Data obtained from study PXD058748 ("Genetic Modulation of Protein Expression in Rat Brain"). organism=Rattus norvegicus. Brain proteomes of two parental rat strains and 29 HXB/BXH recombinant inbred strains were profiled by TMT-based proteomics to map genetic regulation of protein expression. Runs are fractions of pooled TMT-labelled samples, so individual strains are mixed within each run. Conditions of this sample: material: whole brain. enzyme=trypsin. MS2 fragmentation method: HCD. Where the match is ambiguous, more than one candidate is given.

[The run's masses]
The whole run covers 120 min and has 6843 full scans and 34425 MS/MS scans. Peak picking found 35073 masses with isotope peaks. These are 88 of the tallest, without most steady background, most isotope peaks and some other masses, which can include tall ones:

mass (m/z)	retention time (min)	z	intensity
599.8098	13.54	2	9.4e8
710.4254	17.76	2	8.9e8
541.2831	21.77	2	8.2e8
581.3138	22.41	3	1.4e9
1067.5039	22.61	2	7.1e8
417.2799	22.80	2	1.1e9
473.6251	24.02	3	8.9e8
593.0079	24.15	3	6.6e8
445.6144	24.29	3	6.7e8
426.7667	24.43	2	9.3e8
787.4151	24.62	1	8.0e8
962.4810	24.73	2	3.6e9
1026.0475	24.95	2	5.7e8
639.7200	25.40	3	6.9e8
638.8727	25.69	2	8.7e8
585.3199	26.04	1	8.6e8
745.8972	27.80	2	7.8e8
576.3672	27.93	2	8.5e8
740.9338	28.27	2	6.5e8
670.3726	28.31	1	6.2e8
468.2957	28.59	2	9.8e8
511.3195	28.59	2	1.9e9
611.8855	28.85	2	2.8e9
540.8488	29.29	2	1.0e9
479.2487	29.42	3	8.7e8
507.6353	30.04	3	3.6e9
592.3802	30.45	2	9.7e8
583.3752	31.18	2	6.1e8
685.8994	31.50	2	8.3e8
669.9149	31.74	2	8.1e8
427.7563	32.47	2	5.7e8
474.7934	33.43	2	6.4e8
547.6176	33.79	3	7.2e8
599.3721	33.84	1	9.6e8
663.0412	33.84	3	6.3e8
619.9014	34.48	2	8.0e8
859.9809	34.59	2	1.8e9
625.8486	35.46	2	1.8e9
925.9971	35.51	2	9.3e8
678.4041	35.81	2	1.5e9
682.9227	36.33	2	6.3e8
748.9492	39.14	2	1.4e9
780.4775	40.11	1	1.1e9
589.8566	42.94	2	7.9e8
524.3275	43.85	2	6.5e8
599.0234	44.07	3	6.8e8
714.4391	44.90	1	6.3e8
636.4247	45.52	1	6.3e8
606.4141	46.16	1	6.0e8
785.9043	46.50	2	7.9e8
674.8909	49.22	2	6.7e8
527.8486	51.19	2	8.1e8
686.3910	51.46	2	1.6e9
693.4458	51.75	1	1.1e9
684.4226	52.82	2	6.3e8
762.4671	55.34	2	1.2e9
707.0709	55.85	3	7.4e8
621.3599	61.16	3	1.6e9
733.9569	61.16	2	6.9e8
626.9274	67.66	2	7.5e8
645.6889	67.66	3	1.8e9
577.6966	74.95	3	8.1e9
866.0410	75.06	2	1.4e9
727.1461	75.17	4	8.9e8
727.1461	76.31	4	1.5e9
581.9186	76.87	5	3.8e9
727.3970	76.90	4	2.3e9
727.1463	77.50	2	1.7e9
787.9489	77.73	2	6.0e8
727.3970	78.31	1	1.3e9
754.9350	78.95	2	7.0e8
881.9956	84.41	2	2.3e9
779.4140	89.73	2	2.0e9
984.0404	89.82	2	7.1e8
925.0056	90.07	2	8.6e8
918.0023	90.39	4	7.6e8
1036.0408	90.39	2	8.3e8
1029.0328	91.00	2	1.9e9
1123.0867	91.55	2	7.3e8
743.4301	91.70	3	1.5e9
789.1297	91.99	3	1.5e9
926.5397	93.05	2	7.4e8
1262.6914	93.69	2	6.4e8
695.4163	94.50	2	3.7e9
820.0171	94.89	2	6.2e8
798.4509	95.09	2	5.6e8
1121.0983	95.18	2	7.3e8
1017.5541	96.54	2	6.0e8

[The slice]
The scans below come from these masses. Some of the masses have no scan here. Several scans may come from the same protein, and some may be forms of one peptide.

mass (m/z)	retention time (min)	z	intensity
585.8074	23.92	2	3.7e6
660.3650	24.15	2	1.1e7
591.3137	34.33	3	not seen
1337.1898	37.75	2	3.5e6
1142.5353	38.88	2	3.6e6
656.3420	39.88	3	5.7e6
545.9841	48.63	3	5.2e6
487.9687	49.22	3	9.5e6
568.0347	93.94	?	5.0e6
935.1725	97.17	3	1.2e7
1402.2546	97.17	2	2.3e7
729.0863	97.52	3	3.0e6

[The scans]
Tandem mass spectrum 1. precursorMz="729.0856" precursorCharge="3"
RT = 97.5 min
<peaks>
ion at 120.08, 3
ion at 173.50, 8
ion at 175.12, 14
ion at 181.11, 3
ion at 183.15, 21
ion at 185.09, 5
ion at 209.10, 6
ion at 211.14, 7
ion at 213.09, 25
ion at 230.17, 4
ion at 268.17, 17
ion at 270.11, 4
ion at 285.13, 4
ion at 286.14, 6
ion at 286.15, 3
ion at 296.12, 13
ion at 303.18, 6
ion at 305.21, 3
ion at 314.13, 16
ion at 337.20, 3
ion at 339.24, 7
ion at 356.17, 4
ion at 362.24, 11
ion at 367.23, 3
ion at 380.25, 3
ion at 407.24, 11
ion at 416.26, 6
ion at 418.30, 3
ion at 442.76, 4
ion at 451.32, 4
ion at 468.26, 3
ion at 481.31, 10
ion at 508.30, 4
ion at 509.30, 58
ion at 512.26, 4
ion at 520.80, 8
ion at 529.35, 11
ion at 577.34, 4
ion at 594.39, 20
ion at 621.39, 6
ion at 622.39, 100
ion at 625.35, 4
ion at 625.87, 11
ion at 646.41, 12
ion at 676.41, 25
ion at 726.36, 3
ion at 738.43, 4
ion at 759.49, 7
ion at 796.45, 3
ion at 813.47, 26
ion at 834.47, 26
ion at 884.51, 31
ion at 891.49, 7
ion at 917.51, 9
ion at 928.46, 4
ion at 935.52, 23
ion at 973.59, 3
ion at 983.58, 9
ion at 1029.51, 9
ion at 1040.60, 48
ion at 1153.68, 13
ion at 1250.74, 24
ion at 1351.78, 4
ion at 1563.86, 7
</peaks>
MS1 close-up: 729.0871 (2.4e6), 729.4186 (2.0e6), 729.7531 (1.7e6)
Peptide: [+304.2071]-GFIPDTPIGVAHFLLQR (prob. 99%)
From: IQ motif and SEC7 domain-containing protein 3 (Iqsec3, Q76M68)
What each peak is:
- 120.08: Imm-F
- 175.12: y1
- 181.11: int(AH-CO)
- 183.15: int(IP-CO)
- 185.09: int(PD-CO)
- 209.10: int(AH)
- 211.14: int(IP)
- 213.09: int(PD)
- 268.17: int(PIG)
- 285.13: int(HF)
- 286.15: y2-NH3
- 296.12: int(PDT-H2O)
- 303.18: y2
- 305.21: intact tag
- 314.13: int(PDT)
- 356.17: int(AHF)
- 362.24: b1
- 367.23: int(PIGV)
- 407.24: y6^2+
- 416.26: y3
- 442.76: y7^2+
- 481.31: a2
- 509.30: b2
- 520.80: y9^2+
- 529.35: y4
- 577.34: y10^2+
- 594.39: a3
- 622.39: b3
- 625.87: y11^2+
- 676.41: y5
- 796.45: y6-NH3
- 813.47: y6
- 834.47: b5
- 884.51: y7
- 917.51: b6-H2O
- 935.52: b6
- 983.58: y8
- 1040.60: y9
- 1153.68: y10
- 1250.74: y11
- 1351.78: y12
- 1563.86: y14
Probably mixed in: [+304.2071]-IVEIVDAITTTAQSHQR (3+, m/z 729.41): b3 646.41, y6 726.36, b4 759.49, y8 928.46, b6 973.59, y9 1029.51

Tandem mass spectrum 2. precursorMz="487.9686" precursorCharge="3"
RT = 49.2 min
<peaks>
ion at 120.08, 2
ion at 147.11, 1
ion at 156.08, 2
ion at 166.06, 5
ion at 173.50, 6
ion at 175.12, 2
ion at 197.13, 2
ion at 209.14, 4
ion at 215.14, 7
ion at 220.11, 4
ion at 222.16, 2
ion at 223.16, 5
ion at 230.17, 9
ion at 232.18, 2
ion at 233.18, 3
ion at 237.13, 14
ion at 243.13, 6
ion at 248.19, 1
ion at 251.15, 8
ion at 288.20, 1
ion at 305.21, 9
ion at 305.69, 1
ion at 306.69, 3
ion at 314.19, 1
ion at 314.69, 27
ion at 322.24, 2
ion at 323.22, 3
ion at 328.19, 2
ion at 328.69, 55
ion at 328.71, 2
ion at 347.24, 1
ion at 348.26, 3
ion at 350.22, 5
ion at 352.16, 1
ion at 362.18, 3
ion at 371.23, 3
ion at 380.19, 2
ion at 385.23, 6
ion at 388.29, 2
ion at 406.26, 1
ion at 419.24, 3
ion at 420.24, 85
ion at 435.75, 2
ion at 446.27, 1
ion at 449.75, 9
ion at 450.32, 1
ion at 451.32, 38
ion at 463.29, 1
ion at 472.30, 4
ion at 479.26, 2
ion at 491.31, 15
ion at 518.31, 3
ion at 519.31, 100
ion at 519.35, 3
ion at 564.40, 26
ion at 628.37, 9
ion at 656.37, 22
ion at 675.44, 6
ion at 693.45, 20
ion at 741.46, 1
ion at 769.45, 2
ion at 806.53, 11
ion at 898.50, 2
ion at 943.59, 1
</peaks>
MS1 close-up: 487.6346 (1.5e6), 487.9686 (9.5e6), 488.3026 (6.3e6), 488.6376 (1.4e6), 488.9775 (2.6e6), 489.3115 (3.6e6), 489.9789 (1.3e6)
Peptide: [+304.2071]-DVHLELK[+304.2071] (prob. 99%)
From: Pantothenate kinase 2 (Pank2, F1LT70)
What each peak is:
- 209.14: int(VH-CO)
- 215.14: int(LE-CO)
- 223.16: int(HL-CO)
- 237.13: int(VH)
- 243.13: int(LE)
- 251.15: int(HL)
- 305.21: intact tag
- 328.69: b3^2+
- 350.22: int(VHL)
- 362.18: int(HLE-H2O)
- 380.19: int(HLE)
- 385.23: b4^2+
- 420.24: b1
- 449.75: b5^2+
- 451.32: y1
- 463.29: y5-H2O^2+
- 472.30: y5^2+
- 479.26: int(VHLE)
- 491.31: a2
- 519.31: b2
- 564.40: y2
- 628.37: a3
- 656.37: b3
- 675.44: y3-H2O
- 693.45: y3
- 741.46: a4
- 769.45: b4
- 806.53: y4
- 898.50: b5
- 943.59: y5

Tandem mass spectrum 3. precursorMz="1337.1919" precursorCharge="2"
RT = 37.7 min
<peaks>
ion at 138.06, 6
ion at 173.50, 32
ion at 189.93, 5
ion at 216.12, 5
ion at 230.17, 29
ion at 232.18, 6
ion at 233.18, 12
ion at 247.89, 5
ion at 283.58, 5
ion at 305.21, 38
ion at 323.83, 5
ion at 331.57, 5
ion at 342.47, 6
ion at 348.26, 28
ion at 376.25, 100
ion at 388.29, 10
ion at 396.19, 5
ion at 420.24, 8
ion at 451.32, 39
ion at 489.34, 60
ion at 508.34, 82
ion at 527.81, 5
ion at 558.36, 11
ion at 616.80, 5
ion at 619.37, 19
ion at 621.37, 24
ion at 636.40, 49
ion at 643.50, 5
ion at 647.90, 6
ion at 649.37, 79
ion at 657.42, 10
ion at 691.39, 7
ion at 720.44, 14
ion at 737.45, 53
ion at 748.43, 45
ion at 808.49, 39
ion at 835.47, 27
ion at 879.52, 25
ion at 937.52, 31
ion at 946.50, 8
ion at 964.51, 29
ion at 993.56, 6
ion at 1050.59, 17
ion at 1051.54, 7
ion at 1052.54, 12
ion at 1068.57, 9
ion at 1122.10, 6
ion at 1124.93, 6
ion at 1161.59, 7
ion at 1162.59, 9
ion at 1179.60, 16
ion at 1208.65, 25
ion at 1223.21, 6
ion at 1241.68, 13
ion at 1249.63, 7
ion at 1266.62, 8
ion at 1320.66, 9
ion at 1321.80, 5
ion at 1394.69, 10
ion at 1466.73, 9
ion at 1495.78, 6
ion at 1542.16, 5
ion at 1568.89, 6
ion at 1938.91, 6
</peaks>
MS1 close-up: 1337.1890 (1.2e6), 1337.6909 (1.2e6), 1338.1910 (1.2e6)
Peptide: [+304.2071]-ALC[+57.0215]VSESQSAGAGTGNAATQGK[+304.2071] (prob. 99%)
From: Paralemmin A kinase anchor protein (Pakap, A0A8I6A5A3)
What each peak is:
- 305.21: intact tag
- 348.26: a1
- 376.25: b1
- 451.32: y1
- 489.34: b2
- 508.34: y2
- 619.37: y3-NH3
- 621.37: a3
- 636.40: y3
- 649.37: b3
- 720.44: a4
- 737.45: y4
- 748.43: b4
- 808.49: y5
- 835.47: b5
- 879.52: y6
- 946.50: b6-H2O
- 964.51: b6
- 993.56: y7
- 1050.59: y8
- 1051.54: b7
- 1161.59: b8-H2O
- 1162.59: b8-H2O M+1
- 1179.60: b8
- 1208.65: y10
- 1266.62: b9
- 1394.69: b11

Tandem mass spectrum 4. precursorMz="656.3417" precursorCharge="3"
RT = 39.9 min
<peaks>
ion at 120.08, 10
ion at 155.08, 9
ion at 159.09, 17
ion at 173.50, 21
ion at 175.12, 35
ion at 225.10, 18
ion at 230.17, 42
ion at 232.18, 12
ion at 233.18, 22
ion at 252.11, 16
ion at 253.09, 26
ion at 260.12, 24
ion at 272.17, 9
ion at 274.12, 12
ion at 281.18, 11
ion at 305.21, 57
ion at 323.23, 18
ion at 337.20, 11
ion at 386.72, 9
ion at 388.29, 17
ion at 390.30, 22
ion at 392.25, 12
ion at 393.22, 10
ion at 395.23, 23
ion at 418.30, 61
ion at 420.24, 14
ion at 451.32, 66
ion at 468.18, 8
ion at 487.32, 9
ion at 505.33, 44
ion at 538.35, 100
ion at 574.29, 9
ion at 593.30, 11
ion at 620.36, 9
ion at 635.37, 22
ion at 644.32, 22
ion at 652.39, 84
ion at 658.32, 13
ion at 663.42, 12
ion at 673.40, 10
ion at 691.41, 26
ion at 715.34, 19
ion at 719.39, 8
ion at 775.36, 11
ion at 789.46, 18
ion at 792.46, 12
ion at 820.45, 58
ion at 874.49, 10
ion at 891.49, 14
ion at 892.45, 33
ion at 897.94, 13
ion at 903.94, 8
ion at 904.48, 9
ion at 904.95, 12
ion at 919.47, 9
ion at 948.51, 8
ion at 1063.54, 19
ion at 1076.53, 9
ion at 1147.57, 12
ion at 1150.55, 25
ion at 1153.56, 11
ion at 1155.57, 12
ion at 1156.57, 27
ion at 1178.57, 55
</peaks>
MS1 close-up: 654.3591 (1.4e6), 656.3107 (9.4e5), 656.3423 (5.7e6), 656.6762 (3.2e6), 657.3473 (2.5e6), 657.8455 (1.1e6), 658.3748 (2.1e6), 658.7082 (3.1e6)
Peptide: [+304.2071]-LSWEAGDDHNSK[+304.2071] (prob. 99%)
From: Neural cell adhesion molecule L1-like protein (Chl1, M0RC17)
What each peak is:
- 159.09: Imm-W
- 225.10: int(DH-CO)
- 252.11: int(HN)
- 253.09: int(DH)
- 274.12: int(SW)
- 305.21: intact tag
- 386.72: y4-NH3^2+
- 390.30: a1
- 395.23: y4^2+
- 418.30: b1
- 451.32: y1
- 487.32: b2-H2O
- 505.33: b2
- 538.35: y2
- 574.29: y8^2+
- 635.37: y3-NH3
- 652.39: y3
- 658.32: b9^2+
- 663.42: a3
- 673.40: b3-H2O
- 691.41: b3
- 715.34: b10^2+
- 775.36: y11^2+
- 789.46: y4
- 792.46: a4
- 820.45: b4
- 891.49: b5
- 904.48: y5
- 948.51: b6
- 1063.54: b7
- 1076.53: y7
- 1147.57: y8
- 1178.57: b8

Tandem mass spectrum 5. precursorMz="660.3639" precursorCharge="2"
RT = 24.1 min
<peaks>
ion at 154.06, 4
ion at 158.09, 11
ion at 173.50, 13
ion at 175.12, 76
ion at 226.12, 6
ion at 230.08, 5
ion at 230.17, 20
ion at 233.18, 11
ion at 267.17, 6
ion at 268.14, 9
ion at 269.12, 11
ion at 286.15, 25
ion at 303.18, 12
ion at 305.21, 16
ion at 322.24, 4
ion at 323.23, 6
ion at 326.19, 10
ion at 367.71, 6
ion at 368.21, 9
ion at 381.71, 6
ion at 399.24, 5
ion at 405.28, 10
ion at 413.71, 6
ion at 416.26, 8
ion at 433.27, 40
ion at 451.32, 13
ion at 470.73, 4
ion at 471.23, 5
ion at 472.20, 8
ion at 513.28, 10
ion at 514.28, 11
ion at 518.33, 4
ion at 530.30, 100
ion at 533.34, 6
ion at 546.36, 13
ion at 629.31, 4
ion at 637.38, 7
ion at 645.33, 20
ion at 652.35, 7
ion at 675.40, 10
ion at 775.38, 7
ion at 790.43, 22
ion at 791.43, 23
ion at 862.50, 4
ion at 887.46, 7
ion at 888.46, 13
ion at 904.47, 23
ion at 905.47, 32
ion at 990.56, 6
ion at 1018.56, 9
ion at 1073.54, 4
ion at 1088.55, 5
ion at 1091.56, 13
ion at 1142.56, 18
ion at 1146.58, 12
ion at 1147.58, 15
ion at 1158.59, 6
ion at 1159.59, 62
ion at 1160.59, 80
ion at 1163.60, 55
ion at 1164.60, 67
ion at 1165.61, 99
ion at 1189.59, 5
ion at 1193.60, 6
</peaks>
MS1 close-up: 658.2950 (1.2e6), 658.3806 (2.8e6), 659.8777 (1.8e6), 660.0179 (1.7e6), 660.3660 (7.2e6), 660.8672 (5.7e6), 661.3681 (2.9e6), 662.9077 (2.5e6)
Peptide: [+304.2071]-QLEDNIQR (prob. 99%)
From: Paralemmin A kinase anchor protein (Pakap, A0A8I6A5A3)
What each peak is:
- 158.09: y1-NH3
- 175.12: y1
- 286.15: y2-NH3
- 303.18: y2
- 305.21: intact tag
- 399.24: y3-NH3
- 405.28: a1
- 416.26: y3
- 433.27: b1
- 472.20: int(LEDN)
- 513.28: y4-NH3
- 530.30: y4
- 546.36: b2
- 645.33: y5
- 675.40: b3
- 790.43: b4
- 887.46: y7
- 904.47: b5

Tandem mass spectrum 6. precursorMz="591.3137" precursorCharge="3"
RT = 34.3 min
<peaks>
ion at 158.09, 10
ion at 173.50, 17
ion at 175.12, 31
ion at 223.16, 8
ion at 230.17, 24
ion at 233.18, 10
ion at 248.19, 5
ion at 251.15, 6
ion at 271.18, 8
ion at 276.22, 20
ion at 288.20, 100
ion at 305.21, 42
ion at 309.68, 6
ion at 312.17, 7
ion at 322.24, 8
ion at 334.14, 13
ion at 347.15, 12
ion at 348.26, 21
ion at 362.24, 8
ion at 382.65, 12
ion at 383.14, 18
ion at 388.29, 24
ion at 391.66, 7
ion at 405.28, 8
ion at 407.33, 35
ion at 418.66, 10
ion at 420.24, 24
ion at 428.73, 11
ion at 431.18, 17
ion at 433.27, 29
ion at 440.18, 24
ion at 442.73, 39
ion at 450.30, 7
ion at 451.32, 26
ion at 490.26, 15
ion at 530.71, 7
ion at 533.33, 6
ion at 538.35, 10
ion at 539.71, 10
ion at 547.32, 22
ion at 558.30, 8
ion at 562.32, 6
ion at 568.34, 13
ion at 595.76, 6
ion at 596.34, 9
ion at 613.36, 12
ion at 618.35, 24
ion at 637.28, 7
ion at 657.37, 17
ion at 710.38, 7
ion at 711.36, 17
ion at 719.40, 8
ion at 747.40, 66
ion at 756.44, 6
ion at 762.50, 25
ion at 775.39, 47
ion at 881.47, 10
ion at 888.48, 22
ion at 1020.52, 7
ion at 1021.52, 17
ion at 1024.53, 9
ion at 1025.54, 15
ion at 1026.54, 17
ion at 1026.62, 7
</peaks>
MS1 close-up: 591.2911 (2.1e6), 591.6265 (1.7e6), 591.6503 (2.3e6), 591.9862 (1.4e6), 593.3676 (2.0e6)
Peptide: [+304.2071]-QNAEHIGLDSDLR (prob. 99%)
From: DENN domain containing 5B (Dennd5b, A0A8I5ZYN4)
What each peak is:
- 158.09: y1-NH3
- 175.12: y1
- 271.18: y2-NH3
- 288.20: y2
- 305.21: intact tag
- 405.28: a1
- 431.18: int(LDSD)
- 433.27: b1
- 442.73: b5^2+
- 490.26: y4
- 547.32: b2
- 618.35: b3
- 719.40: a4
- 747.40: b4
- 775.39: y7
- 888.48: y8
- 1025.54: y9
- 1026.54: y9 M+1

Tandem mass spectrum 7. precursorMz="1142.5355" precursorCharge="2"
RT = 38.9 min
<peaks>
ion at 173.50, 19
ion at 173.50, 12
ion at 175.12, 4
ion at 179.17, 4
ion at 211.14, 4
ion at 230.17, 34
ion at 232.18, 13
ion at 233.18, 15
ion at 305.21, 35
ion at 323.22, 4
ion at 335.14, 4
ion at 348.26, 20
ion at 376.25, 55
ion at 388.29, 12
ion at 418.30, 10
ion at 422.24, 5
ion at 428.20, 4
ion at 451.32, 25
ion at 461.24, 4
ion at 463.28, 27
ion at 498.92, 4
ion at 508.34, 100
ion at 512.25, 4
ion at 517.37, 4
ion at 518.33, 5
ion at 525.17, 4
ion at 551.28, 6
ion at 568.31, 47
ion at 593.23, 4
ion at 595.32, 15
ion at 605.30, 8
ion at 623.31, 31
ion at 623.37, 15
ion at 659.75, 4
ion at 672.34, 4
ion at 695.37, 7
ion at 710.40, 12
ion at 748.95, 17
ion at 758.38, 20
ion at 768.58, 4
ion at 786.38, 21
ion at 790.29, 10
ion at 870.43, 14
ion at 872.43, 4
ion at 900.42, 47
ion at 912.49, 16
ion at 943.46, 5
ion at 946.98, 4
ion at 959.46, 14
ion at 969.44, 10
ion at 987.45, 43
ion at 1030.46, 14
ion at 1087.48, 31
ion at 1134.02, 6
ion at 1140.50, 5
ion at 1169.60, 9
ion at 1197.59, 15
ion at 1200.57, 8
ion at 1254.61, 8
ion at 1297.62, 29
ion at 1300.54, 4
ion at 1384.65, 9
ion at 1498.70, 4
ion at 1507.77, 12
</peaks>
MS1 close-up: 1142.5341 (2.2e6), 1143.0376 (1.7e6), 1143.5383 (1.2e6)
Peptide: [+304.2071]-ASC[+57.0215]YNSPLGC[+57.0215]C[+57.0215]SDGK[+304.2071] (prob. 99%)
From: Agrin (Agrn, P25304)
What each peak is:
- 211.14: int(PL)
- 305.21: intact tag
- 348.26: a1
- 376.25: b1
- 428.20: int(PLGC[+57.0215])
- 451.32: y1
- 463.28: b2
- 508.34: y2
- 525.17: int(SC[+57.0215]YN)
- 595.32: a3
- 605.30: b3-H2O
- 623.31: b3
- 623.37: y3
- 710.40: y4
- 758.38: a4
- 786.38: b4
- 870.43: y5
- 872.43: a5
- 900.42: b5
- 959.46: a6
- 969.44: b6-H2O
- 987.45: b6
- 1030.46: y6
- 1087.48: y7
- 1134.02: parent-NH3^2+
- 1169.60: a8
- 1197.59: b8
- 1200.57: y8
- 1254.61: b9
- 1297.62: y9
- 1384.65: y10
- 1498.70: y11

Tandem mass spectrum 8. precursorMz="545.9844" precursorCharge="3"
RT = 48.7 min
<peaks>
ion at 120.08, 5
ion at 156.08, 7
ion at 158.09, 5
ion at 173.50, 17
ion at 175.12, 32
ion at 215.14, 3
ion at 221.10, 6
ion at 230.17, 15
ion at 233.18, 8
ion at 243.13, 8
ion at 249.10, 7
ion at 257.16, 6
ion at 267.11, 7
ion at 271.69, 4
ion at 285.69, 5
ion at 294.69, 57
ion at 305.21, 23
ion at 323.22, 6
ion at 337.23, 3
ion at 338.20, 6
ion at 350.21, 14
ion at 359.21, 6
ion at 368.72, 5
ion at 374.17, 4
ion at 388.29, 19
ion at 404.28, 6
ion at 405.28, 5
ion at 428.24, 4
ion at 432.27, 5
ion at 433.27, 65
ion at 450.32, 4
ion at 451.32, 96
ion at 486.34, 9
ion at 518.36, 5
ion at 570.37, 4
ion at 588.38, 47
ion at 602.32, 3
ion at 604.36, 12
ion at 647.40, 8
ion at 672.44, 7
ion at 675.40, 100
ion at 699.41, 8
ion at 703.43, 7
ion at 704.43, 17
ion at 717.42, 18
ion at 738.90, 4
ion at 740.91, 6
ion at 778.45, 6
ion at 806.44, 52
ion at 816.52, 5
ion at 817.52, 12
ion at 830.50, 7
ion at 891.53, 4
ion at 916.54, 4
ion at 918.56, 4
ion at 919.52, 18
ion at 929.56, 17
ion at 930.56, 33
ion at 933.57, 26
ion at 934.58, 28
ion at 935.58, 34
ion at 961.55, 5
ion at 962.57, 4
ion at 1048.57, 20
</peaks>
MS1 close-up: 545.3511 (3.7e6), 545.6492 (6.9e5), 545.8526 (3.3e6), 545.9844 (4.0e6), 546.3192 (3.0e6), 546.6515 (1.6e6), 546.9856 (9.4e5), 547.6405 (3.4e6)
Peptide: [+304.2071]-QIEMLEHK[+304.2071] (prob. 99%)
From: IQ motif and SEC7 domain-containing protein 3 (Iqsec3, Q76M68)
What each peak is:
- 215.14: int(IE-CO)
- 243.13: int(IE)
- 249.10: int(EH-H2O)
- 267.11: int(EH)
- 294.69: y2^2+
- 305.21: intact tag
- 350.21: y3-H2O^2+
- 359.21: y3^2+
- 374.17: int(IEM)
- 405.28: a1
- 433.27: b1
- 451.32: y1
- 518.36: a2
- 570.37: y2-H2O
- 588.38: y2
- 647.40: a3
- 675.40: b3
- 699.41: y3-H2O
- 717.42: y3
- 778.45: a4
- 806.44: b4
- 830.50: y4
- 891.53: a5
- 919.52: b5
- 961.55: y5
- 1048.57: b6

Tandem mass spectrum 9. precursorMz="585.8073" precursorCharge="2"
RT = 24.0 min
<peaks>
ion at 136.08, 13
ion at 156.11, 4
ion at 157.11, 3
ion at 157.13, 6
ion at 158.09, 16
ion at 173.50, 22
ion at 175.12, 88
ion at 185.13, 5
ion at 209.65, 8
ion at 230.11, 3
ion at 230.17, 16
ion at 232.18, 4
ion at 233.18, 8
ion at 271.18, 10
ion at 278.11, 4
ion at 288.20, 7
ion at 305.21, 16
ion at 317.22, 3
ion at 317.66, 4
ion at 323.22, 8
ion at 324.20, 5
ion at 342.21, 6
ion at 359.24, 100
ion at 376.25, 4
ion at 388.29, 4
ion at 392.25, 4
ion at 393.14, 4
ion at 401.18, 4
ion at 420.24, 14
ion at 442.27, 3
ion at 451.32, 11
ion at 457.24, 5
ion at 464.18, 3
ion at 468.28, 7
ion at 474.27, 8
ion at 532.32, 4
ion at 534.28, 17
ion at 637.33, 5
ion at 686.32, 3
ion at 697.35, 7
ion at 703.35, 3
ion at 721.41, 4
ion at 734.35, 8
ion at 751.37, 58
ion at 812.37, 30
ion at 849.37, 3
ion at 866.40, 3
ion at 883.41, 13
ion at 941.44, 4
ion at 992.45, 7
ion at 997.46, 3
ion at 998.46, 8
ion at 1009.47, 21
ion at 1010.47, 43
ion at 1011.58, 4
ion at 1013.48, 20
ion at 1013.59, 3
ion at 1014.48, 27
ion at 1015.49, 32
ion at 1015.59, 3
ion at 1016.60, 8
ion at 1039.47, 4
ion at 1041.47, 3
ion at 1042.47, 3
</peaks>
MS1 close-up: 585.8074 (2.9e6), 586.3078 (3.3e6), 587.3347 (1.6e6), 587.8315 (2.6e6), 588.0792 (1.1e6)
Peptide: [+304.2071]-DNYDALR (prob. 99%)
From: Inactive ubiquitin thioesterase OTULINL (Otulinl, Q3B7D8)
What each peak is:
- 136.08: Imm-Y
- 157.11: y1-H2O
- 157.13: int(AL-CO)
- 158.09: y1-NH3
- 175.12: y1
- 185.13: int(AL)
- 271.18: y2-NH3
- 278.11: int(NY)
- 288.20: y2
- 305.21: intact tag
- 342.21: y3-NH3
- 359.24: y3
- 392.25: a1
- 393.14: int(NYD)
- 420.24: b1
- 457.24: y4-NH3
- 464.18: int(NYDA)
- 474.27: y4
- 534.28: b2
- 637.33: y5
- 697.35: b3
- 734.35: y6-NH3
- 751.37: y6
- 812.37: b4
- 883.41: b5

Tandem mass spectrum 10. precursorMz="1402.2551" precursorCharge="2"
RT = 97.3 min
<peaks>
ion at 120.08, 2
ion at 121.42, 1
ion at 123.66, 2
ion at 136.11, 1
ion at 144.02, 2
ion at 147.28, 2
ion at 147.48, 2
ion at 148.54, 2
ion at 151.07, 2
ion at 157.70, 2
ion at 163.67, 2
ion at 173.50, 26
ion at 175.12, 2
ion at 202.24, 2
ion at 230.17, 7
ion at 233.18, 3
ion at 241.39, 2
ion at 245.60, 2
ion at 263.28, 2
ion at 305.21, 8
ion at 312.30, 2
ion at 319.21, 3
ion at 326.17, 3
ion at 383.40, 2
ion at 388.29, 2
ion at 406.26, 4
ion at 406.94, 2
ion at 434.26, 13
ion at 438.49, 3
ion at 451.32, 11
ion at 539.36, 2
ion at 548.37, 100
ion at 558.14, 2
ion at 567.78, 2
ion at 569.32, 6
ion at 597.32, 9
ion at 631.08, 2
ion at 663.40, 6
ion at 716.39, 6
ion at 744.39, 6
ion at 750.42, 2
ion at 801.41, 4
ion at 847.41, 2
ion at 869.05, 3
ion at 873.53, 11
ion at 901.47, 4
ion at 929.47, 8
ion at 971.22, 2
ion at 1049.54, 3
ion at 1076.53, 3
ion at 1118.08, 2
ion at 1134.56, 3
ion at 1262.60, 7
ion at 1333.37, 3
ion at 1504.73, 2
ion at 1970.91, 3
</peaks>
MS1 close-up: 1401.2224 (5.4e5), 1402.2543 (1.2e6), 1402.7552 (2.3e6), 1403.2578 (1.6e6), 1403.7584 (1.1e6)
Peptide: [+304.2071]-EYFGQFGEIEAIELPIDPK[+304.2071] (prob. 99%)
From: Heterogeneous nuclear ribonucleoprotein A/B (Hnrnpab, A6HE59)
What each peak is:
- 120.08: Imm-F
- 305.21: intact tag
- 326.17: int(PID)
- 406.26: a1
- 434.26: b1
- 451.32: y1
- 548.37: y2
- 569.32: a2
- 597.32: b2
- 663.40: y3
- 716.39: a3
- 744.39: b3
- 801.41: b4
- 873.53: y5
- 901.47: a5
- 929.47: b5
- 1076.53: b6
- 1262.60: b8
- 1504.73: b10

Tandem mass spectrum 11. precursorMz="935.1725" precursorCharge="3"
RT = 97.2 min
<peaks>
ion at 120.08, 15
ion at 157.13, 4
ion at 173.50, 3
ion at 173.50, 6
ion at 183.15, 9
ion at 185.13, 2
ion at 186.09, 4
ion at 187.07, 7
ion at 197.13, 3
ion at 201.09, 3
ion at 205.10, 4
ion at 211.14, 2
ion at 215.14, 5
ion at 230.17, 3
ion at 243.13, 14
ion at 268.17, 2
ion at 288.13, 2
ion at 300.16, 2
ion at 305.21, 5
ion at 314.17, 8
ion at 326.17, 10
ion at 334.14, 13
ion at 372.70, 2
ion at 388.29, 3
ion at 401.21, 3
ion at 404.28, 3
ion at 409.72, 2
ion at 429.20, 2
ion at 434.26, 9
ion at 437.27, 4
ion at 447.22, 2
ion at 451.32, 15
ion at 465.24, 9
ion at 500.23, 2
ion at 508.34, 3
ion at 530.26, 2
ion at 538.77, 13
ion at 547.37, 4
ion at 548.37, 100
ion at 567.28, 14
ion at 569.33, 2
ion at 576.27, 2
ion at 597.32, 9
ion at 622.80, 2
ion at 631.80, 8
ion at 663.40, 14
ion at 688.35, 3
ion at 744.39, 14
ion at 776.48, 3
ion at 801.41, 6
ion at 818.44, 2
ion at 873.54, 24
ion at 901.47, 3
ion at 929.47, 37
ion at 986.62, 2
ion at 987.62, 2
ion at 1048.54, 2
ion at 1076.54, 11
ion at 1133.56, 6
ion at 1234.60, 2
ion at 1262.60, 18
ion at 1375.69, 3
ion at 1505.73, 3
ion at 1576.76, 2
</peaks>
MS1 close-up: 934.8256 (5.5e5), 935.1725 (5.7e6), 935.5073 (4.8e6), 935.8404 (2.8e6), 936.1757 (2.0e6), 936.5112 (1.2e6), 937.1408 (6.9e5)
Same neutral mass as scan 10, in a different charge state and at about the same time. The peaks in common include scan 10's b4, b5, b6, b8, y1, y2, y3 and y5.
Peptide: [+304.2071]-EYFGQFGEIEAIELPIDPK[+304.2071] (prob. 99%)
From: Heterogeneous nuclear ribonucleoprotein A/B (Hnrnpab, A6HE59)
What each peak is:
- 120.08: Imm-F
- 157.13: int(AI-CO)
- 183.15: int(LP-CO)
- 185.13: int(AI)
- 186.09: int(GQ)
- 187.07: int(GE)
- 201.09: int(EA)
- 205.10: int(FG)
- 211.14: int(LP)
- 215.14: int(EI-CO)
- 243.13: int(EI)
- 300.16: int(GEI)
- 305.21: intact tag
- 314.17: int(IEA)
- 326.17: int(PID)
- 334.14: int(FGE)
- 429.20: int(GEIE)
- 434.26: b1
- 437.27: y5^2+
- 447.22: int(FGEI)
- 451.32: y1
- 548.37: y2
- 569.33: a2
- 597.32: b2
- 663.40: y3
- 744.39: b3
- 776.48: y4
- 801.41: b4
- 873.54: y5
- 901.47: a5
- 929.47: b5
- 986.62: y6
- 987.62: y6 M+1
- 1048.54: a6
- 1076.54: b6
- 1133.56: b7
- 1234.60: a8
- 1262.60: b8
- 1375.69: b9

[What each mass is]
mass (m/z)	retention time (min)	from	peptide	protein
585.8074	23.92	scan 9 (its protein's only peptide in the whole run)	[+304.2071]-DNYDALR	Otulinl (rests on one peptide)
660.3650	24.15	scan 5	[+304.2071]-QLEDNIQR	Pakap
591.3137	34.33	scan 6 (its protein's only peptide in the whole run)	[+304.2071]-QNAEHIGLDSDLR	Dennd5b (rests on one peptide)
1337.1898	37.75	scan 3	[+304.2071]-ALC[+57.0215]VSESQSAGAGTGNAATQGK[+304.2071]	Pakap
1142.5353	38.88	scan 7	[+304.2071]-ASC[+57.0215]YNSPLGC[+57.0215]C[+57.0215]SDGK[+304.2071]	Agrn
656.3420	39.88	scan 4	[+304.2071]-LSWEAGDDHNSK[+304.2071]	Chl1
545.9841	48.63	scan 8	[+304.2071]-QIEMLEHK[+304.2071]	Iqsec3
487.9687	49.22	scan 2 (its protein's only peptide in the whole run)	[+304.2071]-DVHLELK[+304.2071]	Pank2 (rests on one peptide)
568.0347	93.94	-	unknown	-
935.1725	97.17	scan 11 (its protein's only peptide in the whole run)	[+304.2071]-EYFGQFGEIEAIELPIDPK[+304.2071]	Hnrnpab (rests on one peptide)
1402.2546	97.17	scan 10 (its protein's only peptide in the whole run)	[+304.2071]-EYFGQFGEIEAIELPIDPK[+304.2071]	Hnrnpab (rests on one peptide)
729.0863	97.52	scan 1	[+304.2071]-GFIPDTPIGVAHFLLQR	Iqsec3

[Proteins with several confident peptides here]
- Scans 1 and 8: 2 peptides of IQ motif and SEC7 domain-containing protein 3 (Iqsec3, Q76M68). These scans cover residues 297-304 and 679-695 of its 1194 residues.
- Scans 3 and 5: 2 peptides of Paralemmin A kinase anchor protein (Pakap, A0A8I6A5A3). These scans cover residues 81-88 and 833-854 of its 1299 residues.